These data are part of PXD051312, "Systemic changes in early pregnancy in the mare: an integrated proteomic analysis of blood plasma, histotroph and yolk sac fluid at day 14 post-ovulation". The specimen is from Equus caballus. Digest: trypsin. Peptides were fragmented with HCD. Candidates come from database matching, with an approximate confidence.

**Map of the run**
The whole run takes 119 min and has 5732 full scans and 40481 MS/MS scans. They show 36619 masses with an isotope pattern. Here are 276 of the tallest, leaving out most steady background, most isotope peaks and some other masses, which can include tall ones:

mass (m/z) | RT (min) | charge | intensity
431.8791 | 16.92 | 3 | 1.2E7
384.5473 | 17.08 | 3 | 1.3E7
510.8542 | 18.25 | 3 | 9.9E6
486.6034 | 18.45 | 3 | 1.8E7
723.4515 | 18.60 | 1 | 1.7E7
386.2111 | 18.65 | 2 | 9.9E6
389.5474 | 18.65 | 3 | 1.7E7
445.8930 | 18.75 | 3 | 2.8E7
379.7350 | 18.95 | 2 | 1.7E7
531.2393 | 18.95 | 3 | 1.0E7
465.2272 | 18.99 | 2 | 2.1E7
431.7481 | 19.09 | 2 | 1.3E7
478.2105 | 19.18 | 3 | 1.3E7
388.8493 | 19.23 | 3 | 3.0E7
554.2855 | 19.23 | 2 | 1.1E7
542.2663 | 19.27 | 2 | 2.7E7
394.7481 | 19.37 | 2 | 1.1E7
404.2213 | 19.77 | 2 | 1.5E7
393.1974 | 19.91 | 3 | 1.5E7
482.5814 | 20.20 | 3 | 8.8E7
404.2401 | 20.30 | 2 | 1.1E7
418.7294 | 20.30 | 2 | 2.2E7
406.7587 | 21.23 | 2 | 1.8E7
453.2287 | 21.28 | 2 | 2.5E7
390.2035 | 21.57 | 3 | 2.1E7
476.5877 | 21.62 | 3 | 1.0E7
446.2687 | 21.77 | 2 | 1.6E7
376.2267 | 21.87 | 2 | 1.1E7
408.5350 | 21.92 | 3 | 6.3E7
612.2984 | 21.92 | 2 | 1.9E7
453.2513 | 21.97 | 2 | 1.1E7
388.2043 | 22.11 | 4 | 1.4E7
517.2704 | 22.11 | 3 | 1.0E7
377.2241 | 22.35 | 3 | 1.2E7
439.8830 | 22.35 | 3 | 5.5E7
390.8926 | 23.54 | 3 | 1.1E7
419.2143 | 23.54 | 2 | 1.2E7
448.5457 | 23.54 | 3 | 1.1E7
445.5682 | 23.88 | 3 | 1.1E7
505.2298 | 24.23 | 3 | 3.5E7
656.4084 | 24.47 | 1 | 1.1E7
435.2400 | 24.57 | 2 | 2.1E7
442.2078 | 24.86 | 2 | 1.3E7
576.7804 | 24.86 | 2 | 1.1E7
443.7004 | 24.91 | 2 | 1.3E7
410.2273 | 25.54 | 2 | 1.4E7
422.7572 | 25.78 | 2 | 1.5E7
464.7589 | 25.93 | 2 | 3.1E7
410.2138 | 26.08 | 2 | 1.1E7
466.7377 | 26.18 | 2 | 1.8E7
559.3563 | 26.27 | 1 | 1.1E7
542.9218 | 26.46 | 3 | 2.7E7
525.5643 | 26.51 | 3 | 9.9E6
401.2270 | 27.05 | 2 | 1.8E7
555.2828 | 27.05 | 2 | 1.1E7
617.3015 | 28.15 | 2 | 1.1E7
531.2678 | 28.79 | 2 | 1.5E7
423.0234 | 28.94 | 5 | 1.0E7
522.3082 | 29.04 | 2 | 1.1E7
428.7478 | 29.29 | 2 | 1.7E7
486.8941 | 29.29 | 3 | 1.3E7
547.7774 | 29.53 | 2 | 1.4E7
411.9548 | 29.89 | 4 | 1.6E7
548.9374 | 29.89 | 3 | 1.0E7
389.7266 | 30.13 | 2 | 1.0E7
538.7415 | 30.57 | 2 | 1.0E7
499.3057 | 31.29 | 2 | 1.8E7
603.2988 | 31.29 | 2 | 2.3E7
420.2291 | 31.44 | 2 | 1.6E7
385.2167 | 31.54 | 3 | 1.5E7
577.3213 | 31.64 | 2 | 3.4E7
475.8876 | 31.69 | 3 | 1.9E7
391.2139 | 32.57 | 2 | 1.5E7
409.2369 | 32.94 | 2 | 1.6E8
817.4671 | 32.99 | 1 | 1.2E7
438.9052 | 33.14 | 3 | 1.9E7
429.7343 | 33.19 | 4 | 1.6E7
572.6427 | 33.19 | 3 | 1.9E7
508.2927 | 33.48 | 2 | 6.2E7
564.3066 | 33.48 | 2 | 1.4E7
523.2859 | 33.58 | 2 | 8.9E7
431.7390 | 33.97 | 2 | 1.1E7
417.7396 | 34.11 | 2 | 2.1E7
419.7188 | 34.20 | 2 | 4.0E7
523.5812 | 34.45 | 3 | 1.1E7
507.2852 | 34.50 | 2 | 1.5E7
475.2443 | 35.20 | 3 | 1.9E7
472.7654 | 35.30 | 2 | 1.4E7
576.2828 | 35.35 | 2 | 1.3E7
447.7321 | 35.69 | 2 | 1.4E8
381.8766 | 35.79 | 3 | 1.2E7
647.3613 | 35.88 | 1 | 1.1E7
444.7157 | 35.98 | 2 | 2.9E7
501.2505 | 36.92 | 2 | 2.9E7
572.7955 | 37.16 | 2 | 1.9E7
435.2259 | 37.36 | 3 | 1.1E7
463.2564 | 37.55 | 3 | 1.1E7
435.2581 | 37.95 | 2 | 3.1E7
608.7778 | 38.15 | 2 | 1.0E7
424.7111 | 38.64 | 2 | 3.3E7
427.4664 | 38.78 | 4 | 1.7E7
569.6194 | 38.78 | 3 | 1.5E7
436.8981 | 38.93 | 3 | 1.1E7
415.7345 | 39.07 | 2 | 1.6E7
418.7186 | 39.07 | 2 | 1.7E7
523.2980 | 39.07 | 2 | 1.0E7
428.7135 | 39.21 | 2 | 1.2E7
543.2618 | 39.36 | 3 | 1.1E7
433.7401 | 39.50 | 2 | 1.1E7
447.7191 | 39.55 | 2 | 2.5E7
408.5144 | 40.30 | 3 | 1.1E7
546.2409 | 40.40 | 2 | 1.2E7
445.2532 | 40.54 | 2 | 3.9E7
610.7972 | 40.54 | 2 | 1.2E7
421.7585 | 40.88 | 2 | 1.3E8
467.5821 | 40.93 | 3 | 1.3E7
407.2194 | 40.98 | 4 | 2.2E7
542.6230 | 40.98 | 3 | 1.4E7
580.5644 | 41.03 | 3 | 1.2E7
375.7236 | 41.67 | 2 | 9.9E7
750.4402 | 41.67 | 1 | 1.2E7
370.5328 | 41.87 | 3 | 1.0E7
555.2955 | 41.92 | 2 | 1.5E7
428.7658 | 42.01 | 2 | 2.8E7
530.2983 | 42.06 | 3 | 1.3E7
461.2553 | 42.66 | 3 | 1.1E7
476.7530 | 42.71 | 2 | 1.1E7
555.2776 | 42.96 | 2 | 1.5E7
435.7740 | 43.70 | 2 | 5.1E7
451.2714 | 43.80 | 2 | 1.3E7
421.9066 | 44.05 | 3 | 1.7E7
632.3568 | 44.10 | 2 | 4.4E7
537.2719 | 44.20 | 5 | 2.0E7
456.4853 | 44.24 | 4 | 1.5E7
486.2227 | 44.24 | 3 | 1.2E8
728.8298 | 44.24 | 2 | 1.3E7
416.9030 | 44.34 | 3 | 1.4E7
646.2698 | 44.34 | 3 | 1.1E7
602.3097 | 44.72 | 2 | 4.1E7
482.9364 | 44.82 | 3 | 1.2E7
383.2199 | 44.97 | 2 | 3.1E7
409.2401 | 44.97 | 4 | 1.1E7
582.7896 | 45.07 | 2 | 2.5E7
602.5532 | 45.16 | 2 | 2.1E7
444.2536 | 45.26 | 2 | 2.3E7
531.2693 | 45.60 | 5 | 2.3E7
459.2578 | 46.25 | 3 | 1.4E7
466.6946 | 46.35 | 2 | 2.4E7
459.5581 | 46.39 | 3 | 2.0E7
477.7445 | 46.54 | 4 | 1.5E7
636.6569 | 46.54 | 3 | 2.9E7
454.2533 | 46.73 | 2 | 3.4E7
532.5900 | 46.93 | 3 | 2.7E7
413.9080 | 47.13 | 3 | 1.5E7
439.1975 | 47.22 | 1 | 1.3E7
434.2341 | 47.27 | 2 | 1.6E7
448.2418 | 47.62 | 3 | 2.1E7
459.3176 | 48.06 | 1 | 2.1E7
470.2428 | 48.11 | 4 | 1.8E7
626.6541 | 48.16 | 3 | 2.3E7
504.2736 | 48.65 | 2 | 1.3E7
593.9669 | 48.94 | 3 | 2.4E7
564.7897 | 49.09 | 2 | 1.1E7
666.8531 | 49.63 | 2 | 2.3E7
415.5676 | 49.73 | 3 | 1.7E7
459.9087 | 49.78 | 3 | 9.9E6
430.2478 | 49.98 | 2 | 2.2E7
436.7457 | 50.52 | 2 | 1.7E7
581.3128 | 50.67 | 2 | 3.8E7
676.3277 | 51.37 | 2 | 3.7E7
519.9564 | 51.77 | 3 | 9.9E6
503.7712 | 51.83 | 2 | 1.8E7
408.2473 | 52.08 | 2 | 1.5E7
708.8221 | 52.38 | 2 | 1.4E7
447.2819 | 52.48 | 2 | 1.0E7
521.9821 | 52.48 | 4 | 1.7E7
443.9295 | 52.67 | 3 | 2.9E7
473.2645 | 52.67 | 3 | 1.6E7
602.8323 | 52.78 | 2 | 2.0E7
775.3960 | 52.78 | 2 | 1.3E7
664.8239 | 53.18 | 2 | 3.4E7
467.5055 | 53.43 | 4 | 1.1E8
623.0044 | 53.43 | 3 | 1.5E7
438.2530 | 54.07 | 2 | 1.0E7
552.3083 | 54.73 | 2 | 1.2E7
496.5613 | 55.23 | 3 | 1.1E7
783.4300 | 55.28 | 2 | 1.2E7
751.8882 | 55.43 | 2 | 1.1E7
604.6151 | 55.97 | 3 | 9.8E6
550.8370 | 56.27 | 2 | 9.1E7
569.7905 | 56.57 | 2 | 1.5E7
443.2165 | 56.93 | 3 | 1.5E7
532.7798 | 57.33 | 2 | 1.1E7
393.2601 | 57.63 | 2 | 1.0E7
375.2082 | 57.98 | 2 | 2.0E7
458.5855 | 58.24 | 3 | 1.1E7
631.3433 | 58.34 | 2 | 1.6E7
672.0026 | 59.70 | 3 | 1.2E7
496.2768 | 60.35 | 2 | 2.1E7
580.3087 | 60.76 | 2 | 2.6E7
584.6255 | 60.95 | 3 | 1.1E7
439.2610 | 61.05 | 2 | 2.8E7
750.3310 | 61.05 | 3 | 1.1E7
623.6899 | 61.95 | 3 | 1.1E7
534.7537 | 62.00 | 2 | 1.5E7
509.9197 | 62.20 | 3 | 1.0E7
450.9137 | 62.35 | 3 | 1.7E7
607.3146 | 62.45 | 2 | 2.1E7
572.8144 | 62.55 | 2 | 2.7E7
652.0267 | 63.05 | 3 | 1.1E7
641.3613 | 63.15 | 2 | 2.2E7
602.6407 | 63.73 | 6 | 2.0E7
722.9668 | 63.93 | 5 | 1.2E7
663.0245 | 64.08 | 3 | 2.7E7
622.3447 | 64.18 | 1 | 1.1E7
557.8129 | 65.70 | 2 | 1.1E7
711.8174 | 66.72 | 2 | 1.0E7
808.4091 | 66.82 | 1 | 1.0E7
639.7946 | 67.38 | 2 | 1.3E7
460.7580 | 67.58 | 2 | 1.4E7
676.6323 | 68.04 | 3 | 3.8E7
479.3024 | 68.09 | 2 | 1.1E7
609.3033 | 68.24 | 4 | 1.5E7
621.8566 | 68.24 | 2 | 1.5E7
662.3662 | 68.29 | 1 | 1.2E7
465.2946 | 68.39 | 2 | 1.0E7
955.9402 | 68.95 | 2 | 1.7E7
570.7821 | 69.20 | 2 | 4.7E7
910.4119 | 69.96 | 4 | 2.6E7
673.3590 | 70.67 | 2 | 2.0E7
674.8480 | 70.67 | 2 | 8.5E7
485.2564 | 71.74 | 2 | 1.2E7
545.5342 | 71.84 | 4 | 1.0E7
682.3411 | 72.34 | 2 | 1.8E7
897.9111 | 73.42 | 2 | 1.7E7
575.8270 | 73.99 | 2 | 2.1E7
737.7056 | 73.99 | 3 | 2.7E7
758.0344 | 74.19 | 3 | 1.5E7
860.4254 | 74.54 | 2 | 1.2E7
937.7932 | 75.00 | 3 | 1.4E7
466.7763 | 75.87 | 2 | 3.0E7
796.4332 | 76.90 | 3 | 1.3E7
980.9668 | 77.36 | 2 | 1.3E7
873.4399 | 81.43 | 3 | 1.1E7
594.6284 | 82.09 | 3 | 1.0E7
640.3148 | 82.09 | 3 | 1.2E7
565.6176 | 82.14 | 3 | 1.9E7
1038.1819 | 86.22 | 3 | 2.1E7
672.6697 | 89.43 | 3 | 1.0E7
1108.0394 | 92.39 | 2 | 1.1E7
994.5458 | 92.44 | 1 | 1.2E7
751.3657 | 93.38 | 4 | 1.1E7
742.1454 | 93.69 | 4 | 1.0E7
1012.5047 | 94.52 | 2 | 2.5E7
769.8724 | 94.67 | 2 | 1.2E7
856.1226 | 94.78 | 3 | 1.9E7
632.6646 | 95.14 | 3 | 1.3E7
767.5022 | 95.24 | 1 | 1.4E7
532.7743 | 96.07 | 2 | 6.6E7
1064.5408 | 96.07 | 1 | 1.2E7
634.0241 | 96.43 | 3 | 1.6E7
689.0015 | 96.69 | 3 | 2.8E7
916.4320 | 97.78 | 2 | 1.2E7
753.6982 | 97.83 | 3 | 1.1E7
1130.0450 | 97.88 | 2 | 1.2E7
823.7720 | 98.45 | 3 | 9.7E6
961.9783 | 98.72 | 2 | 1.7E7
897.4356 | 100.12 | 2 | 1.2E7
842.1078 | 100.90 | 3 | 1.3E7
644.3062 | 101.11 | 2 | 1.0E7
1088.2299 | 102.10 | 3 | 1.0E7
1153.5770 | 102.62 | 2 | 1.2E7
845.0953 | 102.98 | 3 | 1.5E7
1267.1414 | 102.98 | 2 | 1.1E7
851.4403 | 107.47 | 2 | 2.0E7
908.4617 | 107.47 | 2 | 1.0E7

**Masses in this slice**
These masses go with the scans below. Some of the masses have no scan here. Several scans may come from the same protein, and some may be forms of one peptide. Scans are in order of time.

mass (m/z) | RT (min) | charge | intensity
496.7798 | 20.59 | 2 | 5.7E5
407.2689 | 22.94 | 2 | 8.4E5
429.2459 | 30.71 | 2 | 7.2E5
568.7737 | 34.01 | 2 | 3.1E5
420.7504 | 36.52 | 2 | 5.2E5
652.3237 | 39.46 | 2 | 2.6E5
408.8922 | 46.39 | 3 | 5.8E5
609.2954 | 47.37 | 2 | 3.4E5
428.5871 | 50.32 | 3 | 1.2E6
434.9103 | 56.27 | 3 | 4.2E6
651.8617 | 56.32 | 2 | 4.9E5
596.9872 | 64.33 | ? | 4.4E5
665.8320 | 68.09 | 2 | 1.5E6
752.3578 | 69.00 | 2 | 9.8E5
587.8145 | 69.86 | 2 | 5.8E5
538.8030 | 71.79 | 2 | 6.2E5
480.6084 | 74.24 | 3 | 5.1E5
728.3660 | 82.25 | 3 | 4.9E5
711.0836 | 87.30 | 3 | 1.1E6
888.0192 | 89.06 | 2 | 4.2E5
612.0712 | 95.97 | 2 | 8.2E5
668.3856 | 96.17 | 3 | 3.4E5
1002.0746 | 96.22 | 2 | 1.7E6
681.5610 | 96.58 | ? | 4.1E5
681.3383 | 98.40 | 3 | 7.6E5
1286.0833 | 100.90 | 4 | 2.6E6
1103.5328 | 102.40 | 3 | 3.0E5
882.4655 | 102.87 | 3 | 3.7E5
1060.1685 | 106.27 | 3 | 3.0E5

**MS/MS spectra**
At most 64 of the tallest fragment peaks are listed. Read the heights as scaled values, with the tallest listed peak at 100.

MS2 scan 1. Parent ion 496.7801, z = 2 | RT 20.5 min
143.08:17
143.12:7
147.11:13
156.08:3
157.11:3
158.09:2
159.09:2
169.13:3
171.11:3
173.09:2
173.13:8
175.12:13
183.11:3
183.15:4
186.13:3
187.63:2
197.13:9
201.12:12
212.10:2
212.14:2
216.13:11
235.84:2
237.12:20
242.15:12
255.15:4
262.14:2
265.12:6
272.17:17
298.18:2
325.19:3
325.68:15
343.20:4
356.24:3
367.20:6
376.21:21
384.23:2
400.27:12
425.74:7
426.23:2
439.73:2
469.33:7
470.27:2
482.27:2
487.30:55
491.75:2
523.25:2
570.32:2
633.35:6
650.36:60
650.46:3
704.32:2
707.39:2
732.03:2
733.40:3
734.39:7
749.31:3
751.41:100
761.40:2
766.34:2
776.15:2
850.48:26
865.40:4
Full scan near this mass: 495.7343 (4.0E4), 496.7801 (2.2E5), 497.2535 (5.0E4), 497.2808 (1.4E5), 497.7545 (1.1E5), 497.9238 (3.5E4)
Rank 1: AAVTYSKPR [99%]
Matched peaks:
751.41	y6+
650.36	y5+
487.30	y4+
850.48	y7+
376.21	y6++
237.12	internal TY-CO
272.17	y2+
143.08	b2+
325.68	y5++
175.12	y1+
242.15	b3+
400.27	y3+
201.12	internal VT
216.13	internal SK
173.13	internal VT-CO
425.74	y7++
734.39	y6-NH3+
143.12	internal AV-CO
265.12	internal TY
367.20	y6-H2O++
255.15	y2-NH3+
343.20	b4+
183.11	internal VT-H2O
733.40	y6-H2O+
171.11	internal AV
157.11	y1-H2O+
325.19	b4-H2O+
470.27	y4-NH3+
158.09	y1-NH3+

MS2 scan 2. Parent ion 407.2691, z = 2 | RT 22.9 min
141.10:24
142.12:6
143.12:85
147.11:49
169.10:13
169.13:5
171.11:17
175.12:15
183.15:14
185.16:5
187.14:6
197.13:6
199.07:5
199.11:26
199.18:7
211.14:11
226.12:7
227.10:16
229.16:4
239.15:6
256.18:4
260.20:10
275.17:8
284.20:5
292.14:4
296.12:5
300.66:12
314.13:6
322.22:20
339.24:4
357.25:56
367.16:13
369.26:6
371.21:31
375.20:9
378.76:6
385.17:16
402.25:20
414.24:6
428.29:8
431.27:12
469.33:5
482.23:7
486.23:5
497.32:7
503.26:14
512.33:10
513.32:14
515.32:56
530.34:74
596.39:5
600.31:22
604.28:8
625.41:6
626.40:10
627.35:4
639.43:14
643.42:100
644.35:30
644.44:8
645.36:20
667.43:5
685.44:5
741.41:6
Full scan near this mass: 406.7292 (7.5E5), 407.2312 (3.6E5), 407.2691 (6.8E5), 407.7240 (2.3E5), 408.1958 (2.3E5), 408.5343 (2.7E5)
Rank 1: GLIVRGAK [99%]
Matched peaks:
643.42	y6+
143.12	a2+
530.34	y5+
147.11	y1+
322.22	y6++
171.11	b2+
513.32	y5-NH3+
639.43	a7+
431.27	y4+
626.40	y6-NH3+
275.17	y3+
378.76	y7++
369.26	internal IVR
414.24	y4-NH3+
284.20	b3+
667.43	b7+
596.39	b6+
256.18	internal VR

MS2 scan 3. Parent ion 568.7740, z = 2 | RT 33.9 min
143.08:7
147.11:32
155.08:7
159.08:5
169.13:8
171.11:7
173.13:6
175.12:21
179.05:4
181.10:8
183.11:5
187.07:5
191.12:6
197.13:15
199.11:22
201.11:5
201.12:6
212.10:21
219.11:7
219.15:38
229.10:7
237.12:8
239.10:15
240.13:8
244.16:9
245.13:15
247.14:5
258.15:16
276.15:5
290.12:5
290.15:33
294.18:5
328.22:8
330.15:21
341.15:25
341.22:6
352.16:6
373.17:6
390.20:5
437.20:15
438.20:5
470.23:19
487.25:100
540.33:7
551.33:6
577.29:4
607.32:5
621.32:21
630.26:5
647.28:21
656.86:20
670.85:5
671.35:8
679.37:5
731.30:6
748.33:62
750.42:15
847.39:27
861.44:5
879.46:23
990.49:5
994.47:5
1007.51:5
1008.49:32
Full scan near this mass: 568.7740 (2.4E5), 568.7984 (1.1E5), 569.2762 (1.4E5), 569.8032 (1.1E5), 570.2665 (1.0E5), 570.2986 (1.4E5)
Rank 1: AAFVTC[+57.0215]PNEK [99%]
Matched peaks:
487.25	y4+
748.33	y6+
219.15	internal FV-CO
290.15	b3+
147.11	y1+
847.39	y7+
341.15	internal PNE
212.10	internal PN
647.28	y5+
470.23	y4-NH3+
258.15	y2-H2O+
219.11	internal AF
143.08	b2+
201.12	internal VT
173.13	internal VT-CO
373.17	y3-NH3+
731.30	y6-NH3+
191.12	internal AF-CO
276.15	y2+
390.20	y3+
994.47	y8+
630.26	y5-NH3+
247.14	internal FV
183.11	internal VT-H2O

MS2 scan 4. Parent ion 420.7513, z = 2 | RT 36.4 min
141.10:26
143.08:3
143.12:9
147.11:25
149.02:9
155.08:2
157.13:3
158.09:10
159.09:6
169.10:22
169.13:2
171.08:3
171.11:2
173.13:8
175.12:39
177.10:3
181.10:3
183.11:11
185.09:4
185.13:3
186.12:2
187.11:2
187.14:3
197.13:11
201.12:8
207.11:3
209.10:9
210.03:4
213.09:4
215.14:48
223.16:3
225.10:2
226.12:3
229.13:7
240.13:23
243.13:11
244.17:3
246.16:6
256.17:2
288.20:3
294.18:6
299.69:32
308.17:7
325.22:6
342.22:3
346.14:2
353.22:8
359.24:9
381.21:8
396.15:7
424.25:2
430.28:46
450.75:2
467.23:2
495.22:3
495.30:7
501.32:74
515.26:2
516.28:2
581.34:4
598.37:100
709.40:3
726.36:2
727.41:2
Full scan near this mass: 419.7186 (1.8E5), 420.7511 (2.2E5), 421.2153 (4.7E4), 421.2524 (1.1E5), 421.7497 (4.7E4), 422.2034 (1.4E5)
Rank 1: LEPAALAR [99%]
Matched peaks:
598.37	y6+
501.32	y5+
215.14	a2+
430.28	y4+
175.12	y1+
299.69	y6++
141.10	internal PA-CO
240.13	internal PAA
169.10	internal PA
243.13	b2+
158.09	y1-NH3+
359.24	y3+
353.22	internal PAAL
229.13	y2-NH3+
246.16	y2+
581.34	y6-NH3+
143.08	internal AA
342.22	y3-NH3+
185.13	internal AL
157.13	internal AL-CO
709.40	y7-H2O+
424.25	internal PAALA
256.17	internal AAL
727.41	y7+

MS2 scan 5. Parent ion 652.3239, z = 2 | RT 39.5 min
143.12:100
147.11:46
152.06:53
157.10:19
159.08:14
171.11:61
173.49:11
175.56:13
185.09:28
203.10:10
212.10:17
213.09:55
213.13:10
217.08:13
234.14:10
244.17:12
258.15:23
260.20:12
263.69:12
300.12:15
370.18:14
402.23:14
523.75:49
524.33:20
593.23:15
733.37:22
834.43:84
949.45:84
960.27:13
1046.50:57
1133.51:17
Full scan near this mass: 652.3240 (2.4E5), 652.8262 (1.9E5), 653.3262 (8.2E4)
Rank 1: GLSPDTSEEQIK [99%]
Matched peaks:
143.12	a2+
949.45	y8+
834.43	y7+
171.11	b2+
1046.50	y9+
213.09	internal PD
523.75	y9++
147.11	y1+
185.09	internal SP
258.15	b3+
733.37	y6+
157.10	internal SP-CO
300.12	internal SPD
217.08	internal DT
260.20	y2+

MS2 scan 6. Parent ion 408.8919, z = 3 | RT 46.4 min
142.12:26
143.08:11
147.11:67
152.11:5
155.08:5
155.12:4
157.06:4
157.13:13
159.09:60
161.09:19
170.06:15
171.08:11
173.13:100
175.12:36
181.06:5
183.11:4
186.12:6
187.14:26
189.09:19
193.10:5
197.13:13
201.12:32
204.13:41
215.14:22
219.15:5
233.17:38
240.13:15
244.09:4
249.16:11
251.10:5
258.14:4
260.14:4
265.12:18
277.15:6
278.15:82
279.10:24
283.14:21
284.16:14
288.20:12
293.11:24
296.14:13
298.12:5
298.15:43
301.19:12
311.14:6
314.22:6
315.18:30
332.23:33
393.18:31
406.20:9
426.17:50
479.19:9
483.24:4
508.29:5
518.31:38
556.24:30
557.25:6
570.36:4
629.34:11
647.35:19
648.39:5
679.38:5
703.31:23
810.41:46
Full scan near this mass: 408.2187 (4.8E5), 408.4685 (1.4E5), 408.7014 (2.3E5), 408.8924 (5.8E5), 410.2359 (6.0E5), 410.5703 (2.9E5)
Rank 1: ITSIYEWKGK [99%]
Matched peaks:
147.11	y1+
159.09	Imm-W
810.41	y6+
204.13	y2+
518.31	y4+
332.23	y3+
187.14	a2+
215.14	b2+
647.35	y5+
284.16	b3-H2O+
197.13	b2-H2O+
629.34	y5-H2O+
406.20	internal IYE
479.19	internal YEW
186.12	y2-H2O+
314.22	y3-H2O+

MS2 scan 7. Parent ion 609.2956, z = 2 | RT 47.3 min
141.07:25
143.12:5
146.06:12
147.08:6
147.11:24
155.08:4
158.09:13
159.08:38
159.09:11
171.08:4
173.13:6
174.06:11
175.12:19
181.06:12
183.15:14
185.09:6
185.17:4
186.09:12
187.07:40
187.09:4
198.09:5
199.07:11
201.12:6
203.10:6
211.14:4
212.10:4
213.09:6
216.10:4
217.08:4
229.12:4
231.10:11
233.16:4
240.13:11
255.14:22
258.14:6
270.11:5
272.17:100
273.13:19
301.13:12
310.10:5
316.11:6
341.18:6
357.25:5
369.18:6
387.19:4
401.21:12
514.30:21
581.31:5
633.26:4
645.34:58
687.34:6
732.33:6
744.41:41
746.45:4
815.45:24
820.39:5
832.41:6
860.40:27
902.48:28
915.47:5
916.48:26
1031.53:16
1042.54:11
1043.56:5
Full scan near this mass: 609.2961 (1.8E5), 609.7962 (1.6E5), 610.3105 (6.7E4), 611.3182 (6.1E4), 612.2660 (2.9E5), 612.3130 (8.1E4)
Rank 1: GEESAVMLEPR [99%]
Matched peaks:
272.17	y2+
645.34	y5+
744.41	y6+
187.07	b2+
159.08	a2+
902.48	y8+
815.45	y7+
255.14	y2-NH3+
514.30	y4+
175.12	y1+
1031.53	y9+
158.09	y1-NH3+
401.21	y3+
199.07	internal ES-H2O
240.13	internal SAV-H2O
258.14	internal SAV
316.11	b3+
217.08	internal ES
387.19	internal ESAV

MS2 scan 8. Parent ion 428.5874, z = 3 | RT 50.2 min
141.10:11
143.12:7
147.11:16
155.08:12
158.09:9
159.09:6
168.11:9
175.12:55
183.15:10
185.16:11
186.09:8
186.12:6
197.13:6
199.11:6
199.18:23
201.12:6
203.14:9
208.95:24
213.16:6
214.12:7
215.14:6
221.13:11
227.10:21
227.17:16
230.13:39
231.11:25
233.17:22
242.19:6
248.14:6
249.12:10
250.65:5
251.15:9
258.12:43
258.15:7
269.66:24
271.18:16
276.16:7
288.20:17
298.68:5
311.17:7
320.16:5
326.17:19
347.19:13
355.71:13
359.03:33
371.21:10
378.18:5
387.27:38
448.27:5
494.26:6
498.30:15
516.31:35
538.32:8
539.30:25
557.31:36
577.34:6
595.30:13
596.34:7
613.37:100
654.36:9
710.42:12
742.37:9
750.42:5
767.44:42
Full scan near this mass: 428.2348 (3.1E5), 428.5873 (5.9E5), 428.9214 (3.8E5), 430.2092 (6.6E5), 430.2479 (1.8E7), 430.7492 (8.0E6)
Rank 1: QFIKGPPEVIR [99%]
Matched peaks:
613.37	y5+
175.12	y1+
258.12	b2-H2O+
767.44	y7+
387.27	y3+
557.31	b5-NH3+
516.31	y4+
227.10	internal PE
326.17	internal PEV
288.20	y2+
271.18	y2-NH3+
498.30	y4-H2O+
355.71	y6++
155.08	internal GP
710.42	y6+
185.16	internal VI-CO
371.21	b3-H2O+
654.36	b6-NH3+
158.09	y1-NH3+
596.34	y5-NH3+
213.16	internal VI
199.11	internal PE-CO
248.14	a2+
186.12	internal KG
242.19	internal IK
448.27	y8++
250.65	b4-NH3++

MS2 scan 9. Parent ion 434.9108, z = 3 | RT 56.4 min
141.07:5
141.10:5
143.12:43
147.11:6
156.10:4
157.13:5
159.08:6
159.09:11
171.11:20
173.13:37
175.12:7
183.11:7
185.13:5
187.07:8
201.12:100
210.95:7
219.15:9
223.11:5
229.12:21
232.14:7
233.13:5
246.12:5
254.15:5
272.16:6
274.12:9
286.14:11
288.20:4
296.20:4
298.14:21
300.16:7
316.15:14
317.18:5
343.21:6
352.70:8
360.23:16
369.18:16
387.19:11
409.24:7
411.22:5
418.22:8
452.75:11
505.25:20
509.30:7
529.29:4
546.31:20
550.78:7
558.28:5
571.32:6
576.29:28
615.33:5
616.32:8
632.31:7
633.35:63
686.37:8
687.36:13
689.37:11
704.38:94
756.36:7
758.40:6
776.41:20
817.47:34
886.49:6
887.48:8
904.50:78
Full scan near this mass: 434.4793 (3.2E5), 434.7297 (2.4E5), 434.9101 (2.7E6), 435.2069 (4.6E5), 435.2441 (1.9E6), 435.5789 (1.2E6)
Rank 1: VADISLASWGRK [99%]
Matched peaks:
201.12	internal IS
704.38	y6+
904.50	y8+
633.35	y5+
143.12	a2+
173.13	internal IS-CO
817.47	y7+
229.12	internal DI
298.14	internal DIS-H2O
546.31	y4+
171.11	b2+
360.23	y3+
316.15	internal DIS
687.36	y6-NH3+
387.19	internal ADIS
452.75	y8++
159.09	Imm-W
286.14	b3+
274.12	internal SW
616.32	y5-NH3+
352.70	y6++
187.07	internal AD
686.37	y6-H2O+
183.11	internal IS-H2O
509.30	y9++
409.24	y7++
300.16	internal ADI
147.11	y1+
272.16	internal SLA
886.49	y8-H2O+
343.21	y3-NH3+
159.08	internal AS
317.18	y5++
185.13	internal LA
615.33	y5-H2O+
141.07	internal AS-H2O
246.12	internal SW-CO
254.15	internal SLA-H2O
157.13	internal LA-CO
529.29	y4-NH3+

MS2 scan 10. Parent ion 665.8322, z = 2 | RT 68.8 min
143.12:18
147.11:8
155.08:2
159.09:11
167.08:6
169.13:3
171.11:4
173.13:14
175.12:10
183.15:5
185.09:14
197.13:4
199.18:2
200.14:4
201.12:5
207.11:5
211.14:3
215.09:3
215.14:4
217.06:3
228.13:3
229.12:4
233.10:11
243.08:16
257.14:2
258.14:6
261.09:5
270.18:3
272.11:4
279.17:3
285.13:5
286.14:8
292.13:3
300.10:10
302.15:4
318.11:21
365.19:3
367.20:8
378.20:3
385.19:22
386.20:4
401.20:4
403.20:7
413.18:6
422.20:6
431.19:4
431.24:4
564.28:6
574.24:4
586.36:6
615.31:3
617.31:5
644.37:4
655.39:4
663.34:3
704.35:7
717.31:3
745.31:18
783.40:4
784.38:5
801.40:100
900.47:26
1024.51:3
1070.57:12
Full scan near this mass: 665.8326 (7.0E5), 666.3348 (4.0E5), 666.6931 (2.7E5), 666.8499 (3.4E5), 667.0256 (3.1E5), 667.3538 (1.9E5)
Rank 1: EMGIVPSWGGAAR [99%]
Matched peaks:
801.40	y8+
900.47	y9+
318.11	b3+
143.12	internal GI-CO
243.08	b2-H2O+
185.09	internal PS
1070.57	y11+
159.09	Imm-W
233.10	a2+
175.12	y1+
300.10	b3-H2O+
704.35	y7+
413.18	b4-H2O+
167.08	internal PS-H2O
261.09	b2+
617.31	y6+
784.38	y8-NH3+
401.20	y8++
783.40	y8-H2O+
171.11	internal GI
431.19	b4+
431.24	y5+
197.13	internal VP
302.15	internal MGI
270.18	internal GIV
169.13	internal VP-CO

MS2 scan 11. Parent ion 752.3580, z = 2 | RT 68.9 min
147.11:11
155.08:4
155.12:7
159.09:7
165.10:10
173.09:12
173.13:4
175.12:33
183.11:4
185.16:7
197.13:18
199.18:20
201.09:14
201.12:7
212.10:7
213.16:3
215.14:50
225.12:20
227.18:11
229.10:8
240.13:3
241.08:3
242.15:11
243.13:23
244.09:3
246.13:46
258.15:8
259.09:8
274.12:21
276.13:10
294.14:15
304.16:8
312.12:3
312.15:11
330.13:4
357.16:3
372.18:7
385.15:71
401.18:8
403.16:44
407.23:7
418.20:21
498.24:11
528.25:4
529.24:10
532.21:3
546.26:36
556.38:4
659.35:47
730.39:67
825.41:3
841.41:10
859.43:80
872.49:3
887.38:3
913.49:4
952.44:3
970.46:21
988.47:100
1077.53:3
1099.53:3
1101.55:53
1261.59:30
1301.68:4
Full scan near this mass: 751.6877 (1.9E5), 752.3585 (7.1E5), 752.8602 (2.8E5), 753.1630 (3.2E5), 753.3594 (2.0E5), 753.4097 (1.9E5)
Rank 1: ELC[+57.0215]LEEALQNER [99%]
Matched peaks:
988.47	y8+
859.43	y7+
385.15	b3-H2O+
730.39	y6+
1101.55	y9+
215.14	a2+
659.35	y5+
246.13	internal LC[+57.0215]-CO
403.16	b3+
546.26	y4+
175.12	y1+
1261.59	y10+
243.13	b2+
274.12	internal LC[+57.0215]
418.20	y3+
970.46	y8-H2O+
225.12	b2-H2O+
201.09	internal EA
173.09	internal EA-CO
498.24	b4-H2O+
242.15	internal LQ
841.41	y7-H2O+
529.24	y4-NH3+
304.16	y2+
259.09	internal EE
401.18	y3-NH3+
372.18	internal LEE
330.13	internal EEA
528.25	y4-H2O+
244.09	internal NE
312.12	internal EEA-H2O
532.21	internal C[+57.0215]LEE
241.08	internal EE-H2O

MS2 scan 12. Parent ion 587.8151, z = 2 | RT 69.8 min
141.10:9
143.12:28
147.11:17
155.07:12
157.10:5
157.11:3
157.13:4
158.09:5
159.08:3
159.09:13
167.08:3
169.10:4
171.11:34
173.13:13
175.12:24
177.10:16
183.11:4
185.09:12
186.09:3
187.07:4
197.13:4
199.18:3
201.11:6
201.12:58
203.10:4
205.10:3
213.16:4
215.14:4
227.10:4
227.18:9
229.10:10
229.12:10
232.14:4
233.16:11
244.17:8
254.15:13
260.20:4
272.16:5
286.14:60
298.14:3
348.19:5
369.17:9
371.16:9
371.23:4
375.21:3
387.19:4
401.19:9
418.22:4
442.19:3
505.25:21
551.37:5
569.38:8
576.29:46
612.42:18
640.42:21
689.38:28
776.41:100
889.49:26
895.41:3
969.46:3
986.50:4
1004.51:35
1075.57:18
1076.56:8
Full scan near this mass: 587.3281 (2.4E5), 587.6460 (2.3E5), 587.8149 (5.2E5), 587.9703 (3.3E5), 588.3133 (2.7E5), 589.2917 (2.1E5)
Compared with scan 9, this peptide measures about 128.09 Da lighter. Shared peaks include that scan's b2+ and b3+. Shifted by that mass: scan 9's y3+ to 232.14 (y2+ here), y4+ to 418.22 (y3+ here), y5+ to 505.25 (y4+ here), y6+ to 576.29 (y5+ here), y7+ to 689.38 (y6+ here).
Rank 1: VADISLASWGR [99%]
Matched peaks:
776.41	y7+
286.14	b3+
201.12	internal IS
576.29	y5+
1004.51	y9+
171.11	b2+
689.38	y6+
143.12	a2+
889.49	y8+
175.12	y1+
505.25	y4+
159.09	Imm-W
173.13	internal IS-CO
254.15	internal SLA-H2O
229.12	internal DI
401.19	y3-NH3+
158.09	y1-NH3+
272.16	internal SLA
418.22	y3+
232.14	y2+
986.50	y9-H2O+
187.07	internal AD
387.19	internal ADIS
183.11	internal IS-H2O
157.11	y1-H2O+
159.08	internal AS

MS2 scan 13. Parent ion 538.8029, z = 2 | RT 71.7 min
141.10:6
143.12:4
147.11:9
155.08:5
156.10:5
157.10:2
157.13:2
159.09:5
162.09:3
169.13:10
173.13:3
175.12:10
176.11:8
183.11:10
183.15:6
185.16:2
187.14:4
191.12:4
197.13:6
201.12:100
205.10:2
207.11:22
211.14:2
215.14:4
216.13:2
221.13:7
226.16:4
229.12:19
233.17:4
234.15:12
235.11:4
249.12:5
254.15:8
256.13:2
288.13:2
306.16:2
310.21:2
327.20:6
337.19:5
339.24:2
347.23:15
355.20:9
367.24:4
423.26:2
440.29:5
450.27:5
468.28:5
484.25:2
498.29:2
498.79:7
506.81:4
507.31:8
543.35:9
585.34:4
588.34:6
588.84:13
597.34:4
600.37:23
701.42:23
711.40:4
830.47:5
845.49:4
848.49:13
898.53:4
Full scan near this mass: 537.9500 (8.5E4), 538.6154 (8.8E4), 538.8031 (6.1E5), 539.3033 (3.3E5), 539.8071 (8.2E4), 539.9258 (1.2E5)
Rank 1: DLFTGPVLSK [99%]
Matched peaks:
201.12	a2+
600.37	y6+
701.42	y7+
229.12	b2+
347.23	y3+
848.49	y8+
234.15	y2+
169.13	internal PV-CO
543.35	y5+
147.11	y1+
355.20	internal TGPV
254.15	internal GPV
221.13	internal FT-CO
197.13	internal PV
155.08	internal GP
249.12	internal FT
830.47	y8-H2O+
367.24	internal GPVL
256.13	internal TGP
216.13	y2-H2O+
310.21	internal PVL

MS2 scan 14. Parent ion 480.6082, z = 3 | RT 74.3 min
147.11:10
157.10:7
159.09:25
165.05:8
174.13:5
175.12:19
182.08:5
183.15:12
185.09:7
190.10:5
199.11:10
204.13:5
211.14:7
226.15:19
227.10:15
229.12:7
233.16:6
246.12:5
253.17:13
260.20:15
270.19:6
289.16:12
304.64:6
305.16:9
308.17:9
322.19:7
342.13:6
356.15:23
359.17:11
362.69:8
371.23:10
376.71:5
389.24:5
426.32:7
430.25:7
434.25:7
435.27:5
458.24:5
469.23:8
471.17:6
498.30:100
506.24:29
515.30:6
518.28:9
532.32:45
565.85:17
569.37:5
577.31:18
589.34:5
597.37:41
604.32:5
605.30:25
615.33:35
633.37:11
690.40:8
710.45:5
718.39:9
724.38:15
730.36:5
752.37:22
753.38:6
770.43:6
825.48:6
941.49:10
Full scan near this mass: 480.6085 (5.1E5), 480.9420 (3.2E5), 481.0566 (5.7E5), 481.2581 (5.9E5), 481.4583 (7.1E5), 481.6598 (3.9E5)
Rank 1: LRIDVLDPEELK [99%]
Matched peaks:
498.30	b4+
597.37	b5+
615.33	y5+
356.15	internal PEE
260.20	y2+
253.17	b2-NH3+
371.23	y3-H2O+
147.11	y1+
308.17	y5++
518.28	y4+
469.23	internal PEEL
342.13	internal DPE
825.48	b7+
471.17	internal DPEE
270.19	b2+
730.36	y6+
710.45	b6+
389.24	y3+
569.37	a5+

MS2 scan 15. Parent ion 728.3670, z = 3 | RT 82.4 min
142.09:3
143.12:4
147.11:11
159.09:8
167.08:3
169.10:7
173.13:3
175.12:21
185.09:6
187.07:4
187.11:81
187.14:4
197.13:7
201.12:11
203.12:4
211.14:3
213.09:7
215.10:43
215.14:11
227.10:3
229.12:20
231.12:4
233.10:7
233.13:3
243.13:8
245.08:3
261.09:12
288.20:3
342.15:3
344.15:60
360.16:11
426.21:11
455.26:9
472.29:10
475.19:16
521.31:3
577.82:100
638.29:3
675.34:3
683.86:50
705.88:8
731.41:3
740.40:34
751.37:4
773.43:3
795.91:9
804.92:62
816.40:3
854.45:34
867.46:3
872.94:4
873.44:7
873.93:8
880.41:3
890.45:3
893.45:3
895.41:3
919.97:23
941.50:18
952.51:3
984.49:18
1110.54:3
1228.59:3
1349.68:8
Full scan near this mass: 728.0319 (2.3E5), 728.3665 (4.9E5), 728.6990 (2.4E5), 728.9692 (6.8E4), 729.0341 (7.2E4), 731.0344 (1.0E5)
Rank 1: DVEMVEIPDGRPDSGIPSLR as its M+1 isotope [99%]
Matched peaks:
577.82	y11++
187.11	a2+
804.92	y15++
344.15	b3+
683.86	y13++
215.10	b2+
854.45	y16++
740.40	y14++
919.97	y17++
175.12	y1+
229.12	internal VE
941.50	y9+
984.49	y18++
475.19	b4+
261.09	internal EM
426.21	internal PDGR
360.16	internal VEM
201.12	internal SL
215.14	internal EI-CO
472.29	y4+
455.26	y4-NH3+
795.91	y15-H2O++
243.13	internal EI
1349.68	y13-NH3+
213.09	internal PD
233.10	internal EM-CO
185.09	internal PS
231.12	internal MV
203.12	internal MV-CO
173.13	internal SL-CO
675.34	y13-NH3++
342.15	internal VEM-H2O
638.29	internal PDGRPD
288.20	y2+
211.14	internal IP
167.08	internal PS-H2O
895.41	b8-H2O+

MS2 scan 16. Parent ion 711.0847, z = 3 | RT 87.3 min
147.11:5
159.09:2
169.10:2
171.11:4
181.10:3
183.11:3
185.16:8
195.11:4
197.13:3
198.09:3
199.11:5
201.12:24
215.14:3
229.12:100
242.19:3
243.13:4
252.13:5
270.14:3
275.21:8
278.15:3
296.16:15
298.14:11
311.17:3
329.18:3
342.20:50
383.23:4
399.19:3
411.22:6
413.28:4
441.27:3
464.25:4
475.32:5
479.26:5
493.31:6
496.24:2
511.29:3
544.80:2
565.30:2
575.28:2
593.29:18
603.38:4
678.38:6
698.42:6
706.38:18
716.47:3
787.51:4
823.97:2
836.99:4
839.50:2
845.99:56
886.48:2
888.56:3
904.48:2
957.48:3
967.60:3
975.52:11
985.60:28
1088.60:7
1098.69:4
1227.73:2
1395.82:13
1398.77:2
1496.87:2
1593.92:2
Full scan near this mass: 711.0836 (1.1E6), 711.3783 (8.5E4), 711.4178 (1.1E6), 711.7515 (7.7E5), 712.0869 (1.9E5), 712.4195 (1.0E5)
Rank 1: VELVPPTPAEIPTAIQSLKK [99%]
Matched peaks:
229.12	b2+
845.99	y16++
342.20	b3+
985.60	y9+
201.12	a2+
593.29	internal PPTPAE
296.16	internal PPT
1395.82	y13+
298.14	internal PAE
275.21	y2+
411.22	internal PAEI
493.31	y9++
698.42	y13++
252.13	internal TPA-H2O
475.32	y4+
199.11	internal PT
147.11	y1+
603.38	y5+
383.23	internal IPTA
243.13	internal EL
413.28	a4+
464.25	internal PPTPA
1098.69	y10+
787.51	y7+
195.11	internal PP
836.99	y16-H2O++
171.11	internal PT-CO
441.27	b4+
215.14	internal EL-CO
967.60	y9-H2O+
888.56	y8+
716.47	y6+
511.29	internal PTAIQ
197.13	internal VP
242.19	internal LK
181.10	internal PT-H2O
278.15	internal PPT-H2O
270.14	internal TPA
399.19	internal TPAE
329.18	internal IQS
311.17	internal IQS-H2O
169.10	internal PA
1496.87	y14+
1227.73	y11+
496.24	internal PTPAE
1593.92	y15+

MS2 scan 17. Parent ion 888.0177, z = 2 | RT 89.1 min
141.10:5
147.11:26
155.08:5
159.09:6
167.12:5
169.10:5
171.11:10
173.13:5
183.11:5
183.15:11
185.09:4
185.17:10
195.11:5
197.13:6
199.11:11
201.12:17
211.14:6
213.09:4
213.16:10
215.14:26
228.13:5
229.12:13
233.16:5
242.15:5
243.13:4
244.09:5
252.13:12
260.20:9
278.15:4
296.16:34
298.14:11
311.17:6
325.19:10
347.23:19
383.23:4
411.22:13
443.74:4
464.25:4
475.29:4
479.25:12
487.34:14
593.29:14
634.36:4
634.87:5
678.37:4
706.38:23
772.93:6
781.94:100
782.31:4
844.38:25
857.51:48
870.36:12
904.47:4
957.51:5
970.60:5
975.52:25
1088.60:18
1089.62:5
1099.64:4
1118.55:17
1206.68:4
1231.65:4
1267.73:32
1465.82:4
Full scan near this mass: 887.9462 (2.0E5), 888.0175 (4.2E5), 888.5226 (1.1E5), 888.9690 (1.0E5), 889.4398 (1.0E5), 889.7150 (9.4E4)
Rank 1: LVPPTPAEIPTAIQSLK [99%]
Matched peaks:
781.94	y15++
857.51	y8+
296.16	internal PPT
1267.73	y12+
147.11	y1+
347.23	y3+
593.29	internal PPTPAE
411.22	internal PAEI
298.14	internal PAE
185.17	a2+
213.16	b2+
260.20	y2+
772.93	y15-H2O++
634.87	y12++ 13C
970.60	y9+
634.36	y12++
383.23	internal IPTA
278.15	internal PPT-H2O
475.29	y4+
1099.64	y10+
1465.82	y14+
464.25	internal PPTPA

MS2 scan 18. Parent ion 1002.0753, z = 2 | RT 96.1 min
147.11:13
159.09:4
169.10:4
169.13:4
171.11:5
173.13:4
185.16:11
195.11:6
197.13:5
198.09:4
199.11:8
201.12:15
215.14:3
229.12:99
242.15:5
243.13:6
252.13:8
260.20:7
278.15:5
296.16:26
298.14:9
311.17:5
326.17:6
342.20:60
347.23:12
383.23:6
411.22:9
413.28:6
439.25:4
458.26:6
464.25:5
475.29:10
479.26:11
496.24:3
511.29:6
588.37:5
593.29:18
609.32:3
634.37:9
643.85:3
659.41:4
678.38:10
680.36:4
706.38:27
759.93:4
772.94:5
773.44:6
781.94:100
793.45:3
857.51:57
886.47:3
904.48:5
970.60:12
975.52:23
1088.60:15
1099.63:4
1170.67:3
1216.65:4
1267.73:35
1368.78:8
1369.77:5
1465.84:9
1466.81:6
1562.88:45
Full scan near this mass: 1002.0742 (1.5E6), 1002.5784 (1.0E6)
Relative to scan 16, the neutral mass is about 128.10 Da lighter. Recurring here: scan 16's b2+, b3+ and y1+. Shifted by that mass: scan 16's y4+ to 347.23 (y3+ here), y5+ to 475.29 (y4+ here), y6+ to 588.37 (y5+ here), y7+ to 659.41 (y6+ here), y9+ to 857.51 (y8+ here).
Rank 1: VELVPPTPAEIPTAIQSLK [99%]
Matched peaks:
781.94	y15++
229.12	b2+
342.20	b3+
857.51	y8+
1562.88	y15+
1267.73	y12+
296.16	internal PPT
593.29	internal PPTPAE
201.12	a2+
147.11	y1+
347.23	y3+
970.60	y9+
475.29	y4+
298.14	internal PAE
411.22	internal PAEI
634.37	y12++
1465.84	y14+
199.11	internal PT
1368.78	y13+
260.20	y2+
511.29	internal PTAIQ
195.11	internal PP
243.13	internal EL
773.44	y15-NH3++
383.23	internal IPTA
458.26	y4-NH3+
171.11	internal PT-CO
588.37	y5+
772.94	y15-H2O++
278.15	internal PPT-H2O
464.25	internal PPTPA
197.13	internal VP
242.15	internal IQ
169.10	internal PA
169.13	internal VP-CO
1099.63	y10+
439.25	internal ELVP
659.41	y6+
215.14	internal EL-CO
609.32	internal PTPAEI
1170.67	y11+
496.24	internal PTPAE

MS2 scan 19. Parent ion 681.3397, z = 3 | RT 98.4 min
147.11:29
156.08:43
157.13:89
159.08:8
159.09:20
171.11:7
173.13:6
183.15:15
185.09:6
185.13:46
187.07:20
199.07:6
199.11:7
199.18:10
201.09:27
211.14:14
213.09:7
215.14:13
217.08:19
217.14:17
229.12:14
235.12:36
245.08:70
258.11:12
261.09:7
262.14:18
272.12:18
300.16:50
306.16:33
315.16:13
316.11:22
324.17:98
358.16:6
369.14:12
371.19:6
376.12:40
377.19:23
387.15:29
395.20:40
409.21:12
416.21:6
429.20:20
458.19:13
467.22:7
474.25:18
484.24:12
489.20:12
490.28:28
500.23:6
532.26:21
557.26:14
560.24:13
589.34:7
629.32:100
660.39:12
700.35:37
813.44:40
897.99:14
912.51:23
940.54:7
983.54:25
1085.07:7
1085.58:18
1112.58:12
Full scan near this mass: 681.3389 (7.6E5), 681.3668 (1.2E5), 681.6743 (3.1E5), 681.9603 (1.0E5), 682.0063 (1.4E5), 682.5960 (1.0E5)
Rank 1: ALDEMLADAEAVLAPHAPAH [99%]
Matched peaks:
629.32	y6+
324.17	y3+
157.13	a2+
245.08	internal DE
300.16	b3+
185.13	b2+
156.08	y1+
813.44	y8+
395.20	y4+
376.12	internal DEM
700.35	y7+
235.12	internal PH
306.16	y3-H2O+
387.15	internal ADAE
201.09	internal AE
983.54	y10+
912.51	y9+
377.19	y4-H2O+
316.11	internal DAE
532.26	y5+
187.07	internal AD
429.20	b4+
217.08	internal DE-CO
474.25	internal PHAPA
272.12	internal AEA
229.12	internal LD
315.16	y6++
560.24	b5+
258.11	internal ADA
489.20	internal LDEM
1112.58	y11+
159.08	internal AD-CO
261.09	internal EM
171.11	internal AV
371.19	internal LADA
358.16	internal LDE

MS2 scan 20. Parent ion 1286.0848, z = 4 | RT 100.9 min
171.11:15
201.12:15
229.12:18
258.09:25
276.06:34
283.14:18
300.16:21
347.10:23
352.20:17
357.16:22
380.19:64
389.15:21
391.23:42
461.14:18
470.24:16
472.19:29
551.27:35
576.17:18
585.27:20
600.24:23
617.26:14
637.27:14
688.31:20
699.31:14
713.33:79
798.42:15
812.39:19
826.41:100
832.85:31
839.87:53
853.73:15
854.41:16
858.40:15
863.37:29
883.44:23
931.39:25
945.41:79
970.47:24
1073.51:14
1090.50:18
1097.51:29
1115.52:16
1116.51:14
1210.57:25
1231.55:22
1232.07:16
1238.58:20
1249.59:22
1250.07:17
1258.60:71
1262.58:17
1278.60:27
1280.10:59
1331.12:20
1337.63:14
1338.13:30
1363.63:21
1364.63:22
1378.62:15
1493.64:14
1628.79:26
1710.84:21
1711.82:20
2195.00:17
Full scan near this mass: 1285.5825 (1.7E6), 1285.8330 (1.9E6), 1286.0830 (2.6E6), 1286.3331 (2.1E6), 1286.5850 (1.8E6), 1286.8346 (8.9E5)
Rank 1: no peptide assigned

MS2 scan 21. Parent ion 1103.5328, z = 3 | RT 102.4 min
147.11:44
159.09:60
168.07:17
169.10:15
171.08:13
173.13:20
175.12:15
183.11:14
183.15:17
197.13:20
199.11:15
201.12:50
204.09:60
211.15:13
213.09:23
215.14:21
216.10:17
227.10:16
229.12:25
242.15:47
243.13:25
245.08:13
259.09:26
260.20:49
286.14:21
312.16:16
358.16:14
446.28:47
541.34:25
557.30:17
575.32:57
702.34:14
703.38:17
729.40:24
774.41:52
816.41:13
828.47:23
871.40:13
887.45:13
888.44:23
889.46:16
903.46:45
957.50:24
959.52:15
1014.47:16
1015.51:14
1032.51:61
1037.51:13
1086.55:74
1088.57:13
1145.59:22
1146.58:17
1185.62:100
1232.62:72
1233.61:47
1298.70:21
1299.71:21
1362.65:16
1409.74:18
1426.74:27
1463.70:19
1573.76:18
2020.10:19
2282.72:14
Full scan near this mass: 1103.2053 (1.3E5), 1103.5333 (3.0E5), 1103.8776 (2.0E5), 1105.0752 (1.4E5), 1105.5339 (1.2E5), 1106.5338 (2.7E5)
Rank 1: KALDIGMVEEVLQ[+0.9840]SSDETESLEEAQEWLK as its M+1 isotope [45%]; KALDIGMVEEVLQSSDETESLEEAQEWLK as its M+2 isotope [45%]
The extra dalton could be deamidation or an isotope peak.
Matched peaks under the best match:
1185.62	b11+
1086.55	b10+
1232.62	y10+
1032.51	y8+
159.09	Imm-W
575.32	y4+
774.41	y6+
201.12	internal SL
260.20	y2+
446.28	y3+
903.46	y7+
147.11	y1+
259.09	internal EE
541.34	b5+
243.13	internal LQ[+0.9840]
229.12	internal LD
729.40	b7+
957.50	b9+
828.47	b8+
1145.59	y9+
286.14	internal DIG
215.14	internal LQ[+0.9840]-CO
1299.71	b12+ 13C
1298.70	b12+
173.13	internal SL-CO
1409.74	b13-H2O+
1573.76	y13-H2O+
557.30	y4-H2O+
703.38	y5+
358.16	internal VEE
183.11	b2-NH3+
245.08	internal DE

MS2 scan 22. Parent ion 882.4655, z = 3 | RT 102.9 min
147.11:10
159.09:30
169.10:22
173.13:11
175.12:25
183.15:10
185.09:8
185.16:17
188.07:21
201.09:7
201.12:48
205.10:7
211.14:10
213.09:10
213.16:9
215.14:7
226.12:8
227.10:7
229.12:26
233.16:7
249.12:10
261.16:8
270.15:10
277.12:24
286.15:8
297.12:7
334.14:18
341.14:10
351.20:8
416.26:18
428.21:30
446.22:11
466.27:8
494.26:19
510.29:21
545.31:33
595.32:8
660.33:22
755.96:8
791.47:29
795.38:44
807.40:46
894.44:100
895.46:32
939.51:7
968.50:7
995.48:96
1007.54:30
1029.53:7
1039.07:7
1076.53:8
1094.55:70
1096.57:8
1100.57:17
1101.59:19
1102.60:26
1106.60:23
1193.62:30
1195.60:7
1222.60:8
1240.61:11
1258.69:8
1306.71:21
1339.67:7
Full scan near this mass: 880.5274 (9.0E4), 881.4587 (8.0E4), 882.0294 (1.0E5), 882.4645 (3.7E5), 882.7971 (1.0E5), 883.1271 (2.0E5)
Rank 1: SSIGTPPEGITAEVLVVTSFDELQR [90%]
Matched peaks:
894.44	y7+
995.48	y8+
1094.55	y9+
201.12	internal SI
807.40	y6+
545.31	y4+
1193.62	y10+
428.21	b5-H2O+
229.12	internal EV
175.12	y1+
660.33	y5+
1306.71	y11+
494.26	internal PPEGI
416.26	y3+
185.16	internal VL-CO
1100.57	y20++
1240.61	b13+
173.13	internal SI-CO
446.22	b5+
270.15	b3-H2O+
213.16	internal VL
286.15	y2-NH3+
1222.60	b13-H2O+
1076.53	y9-H2O+
201.09	internal AE
227.10	internal PE
215.14	internal IT
1339.67	b14+

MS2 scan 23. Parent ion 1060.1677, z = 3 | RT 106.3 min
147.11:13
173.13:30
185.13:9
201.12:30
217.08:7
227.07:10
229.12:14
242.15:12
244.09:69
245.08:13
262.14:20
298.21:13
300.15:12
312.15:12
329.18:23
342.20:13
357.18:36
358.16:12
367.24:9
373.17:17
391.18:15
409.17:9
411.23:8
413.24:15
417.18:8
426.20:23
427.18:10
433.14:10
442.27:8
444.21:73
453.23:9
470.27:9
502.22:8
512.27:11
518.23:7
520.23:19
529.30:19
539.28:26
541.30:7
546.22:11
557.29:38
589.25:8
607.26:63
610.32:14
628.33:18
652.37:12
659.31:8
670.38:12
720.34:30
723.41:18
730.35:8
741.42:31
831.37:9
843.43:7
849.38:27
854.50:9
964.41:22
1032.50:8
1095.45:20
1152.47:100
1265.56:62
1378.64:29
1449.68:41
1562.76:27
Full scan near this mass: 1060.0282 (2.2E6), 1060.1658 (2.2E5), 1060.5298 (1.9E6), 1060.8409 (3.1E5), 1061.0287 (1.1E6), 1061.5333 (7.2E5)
Rank 1: ALDIGMVEEVLQSSDETESLEEAQEWLK [50%]
Matched peaks:
413.24	b4+
147.11	y1+
300.15	b3+
185.13	b2+
1032.50	y8+
Further peaks fit a co-eluting peptide: SLQDIIAILGMDELSEEDK/2 at m/z 1060.03, with b2+ 201.12, y2+ 262.14, b3+ 329.18, y3+ 391.18, b4+ 444.21, y4+ 520.23, b5+ 557.29, y5+ 607.26, b6+ 670.38, y6+ 720.34, b7+ 741.42, y7+ 849.38, b8+ 854.50, y8+ 964.41, y9+ 1095.45, y10+ 1152.47, y11+ 1265.56, y12+ 1378.64, y13+ 1449.68, y14+ 1562.76

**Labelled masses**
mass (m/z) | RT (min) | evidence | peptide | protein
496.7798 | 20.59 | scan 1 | AAVTYSKPR | ATP synthase subunit (F7BYD1)
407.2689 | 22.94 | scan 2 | GLIVRGAK | ECHDC1
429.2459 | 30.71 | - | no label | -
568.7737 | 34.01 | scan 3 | AAFVTC[+57.0215]PNEK | Protein CutA (A0A9L0RZQ3)
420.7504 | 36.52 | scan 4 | LEPAALAR | IRGQ
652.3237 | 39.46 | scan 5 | GLSPDTSEEQIK | a variant or close relative of HNRNPD
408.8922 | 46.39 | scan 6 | ITSIYEWKGK | Protein CutA (A0A9L0RZQ3)
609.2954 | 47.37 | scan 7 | GEESAVMLEPR | CPQ
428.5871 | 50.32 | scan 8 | QFIKGPPEVIR | ECHDC1
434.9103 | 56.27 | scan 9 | VADISLASWGRK | Adenosylhomocysteinase (F6VIG9)
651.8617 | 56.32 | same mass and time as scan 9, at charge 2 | VADISLASWGRK | Adenosylhomocysteinase (F6VIG9)
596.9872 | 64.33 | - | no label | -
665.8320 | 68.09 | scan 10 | EMGIVPSWGGAAR | ECHDC1
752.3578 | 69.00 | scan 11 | ELC[+57.0215]LEEALQNER | ECHDC1
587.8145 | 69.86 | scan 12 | VADISLASWGR | Adenosylhomocysteinase (F6VIG9)
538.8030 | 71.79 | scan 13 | DLFTGPVLSK | FAH
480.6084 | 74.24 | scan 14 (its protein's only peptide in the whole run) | LRIDVLDPEELK | PBDC1 (rests on one peptide)
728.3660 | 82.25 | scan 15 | DVEMVEIPDGRPDSGIPSLR as its M+1 isotope | IRGQ
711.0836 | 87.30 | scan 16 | VELVPPTPAEIPTAIQSLKK | ATP synthase subunit (F7BYD1)
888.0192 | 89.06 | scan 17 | LVPPTPAEIPTAIQSLK | ATP synthase subunit (F7BYD1)
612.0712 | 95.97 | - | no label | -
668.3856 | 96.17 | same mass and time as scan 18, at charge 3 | VELVPPTPAEIPTAIQSLK | ATP synthase subunit (F7BYD1)
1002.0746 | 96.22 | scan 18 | VELVPPTPAEIPTAIQSLK | ATP synthase subunit (F7BYD1)
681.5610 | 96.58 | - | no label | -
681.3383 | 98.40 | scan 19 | ALDEMLADAEAVLAPHAPAH | IRGQ
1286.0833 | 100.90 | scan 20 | no label | -
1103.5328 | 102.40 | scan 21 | KALDIGMVEEVLQ[+0.9840]SSDETESLEEAQEWLK as its M+1 isotope (uncertain) | ECHDC1
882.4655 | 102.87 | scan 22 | SSIGTPPEGITAEVLVVTSFDELQR | CPQ
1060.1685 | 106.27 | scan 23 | ALDIGMVEEVLQSSDETESLEEAQEWLK (uncertain) | ECHDC1, if the peptide is right

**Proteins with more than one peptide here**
- Scans 1, 16, 17 and 18: 4 peptides of ATP synthase subunit (F7BYD1). These scans cover residues 114-122 and 132-151 of its 199 residues.
- Scans 2, 8, 10, 11 and 21: 5 peptides of Ethylmalonyl-CoA decarboxylase (ECHDC1, A0A3Q2ICQ1). These scans cover residues 150-157, 235-247, 271-310 and 321-332 of its 356 residues. Scan 23 may belong here too.
- Scans 3 and 6: 2 peptides of Protein CutA (A0A9L0RZQ3). These scans cover residues 300-309 and 333-342 of its 408 residues.
- Scans 4, 15 and 19: 3 peptides of Immunity related GTPase Q (IRGQ, A0A9L0RFU6). These scans cover residues 49-68, 538-545 and 620-639 of its 639 residues.
- Scans 7 and 22: 2 peptides of Carboxypeptidase Q (CPQ, F6S6M5). These scans cover residues 116-126 and 137-161 of its 488 residues.
- Scans 9 and 12: 2 peptides of Adenosylhomocysteinase (F6VIG9). These scans cover residues 9-20 of its 421 residues.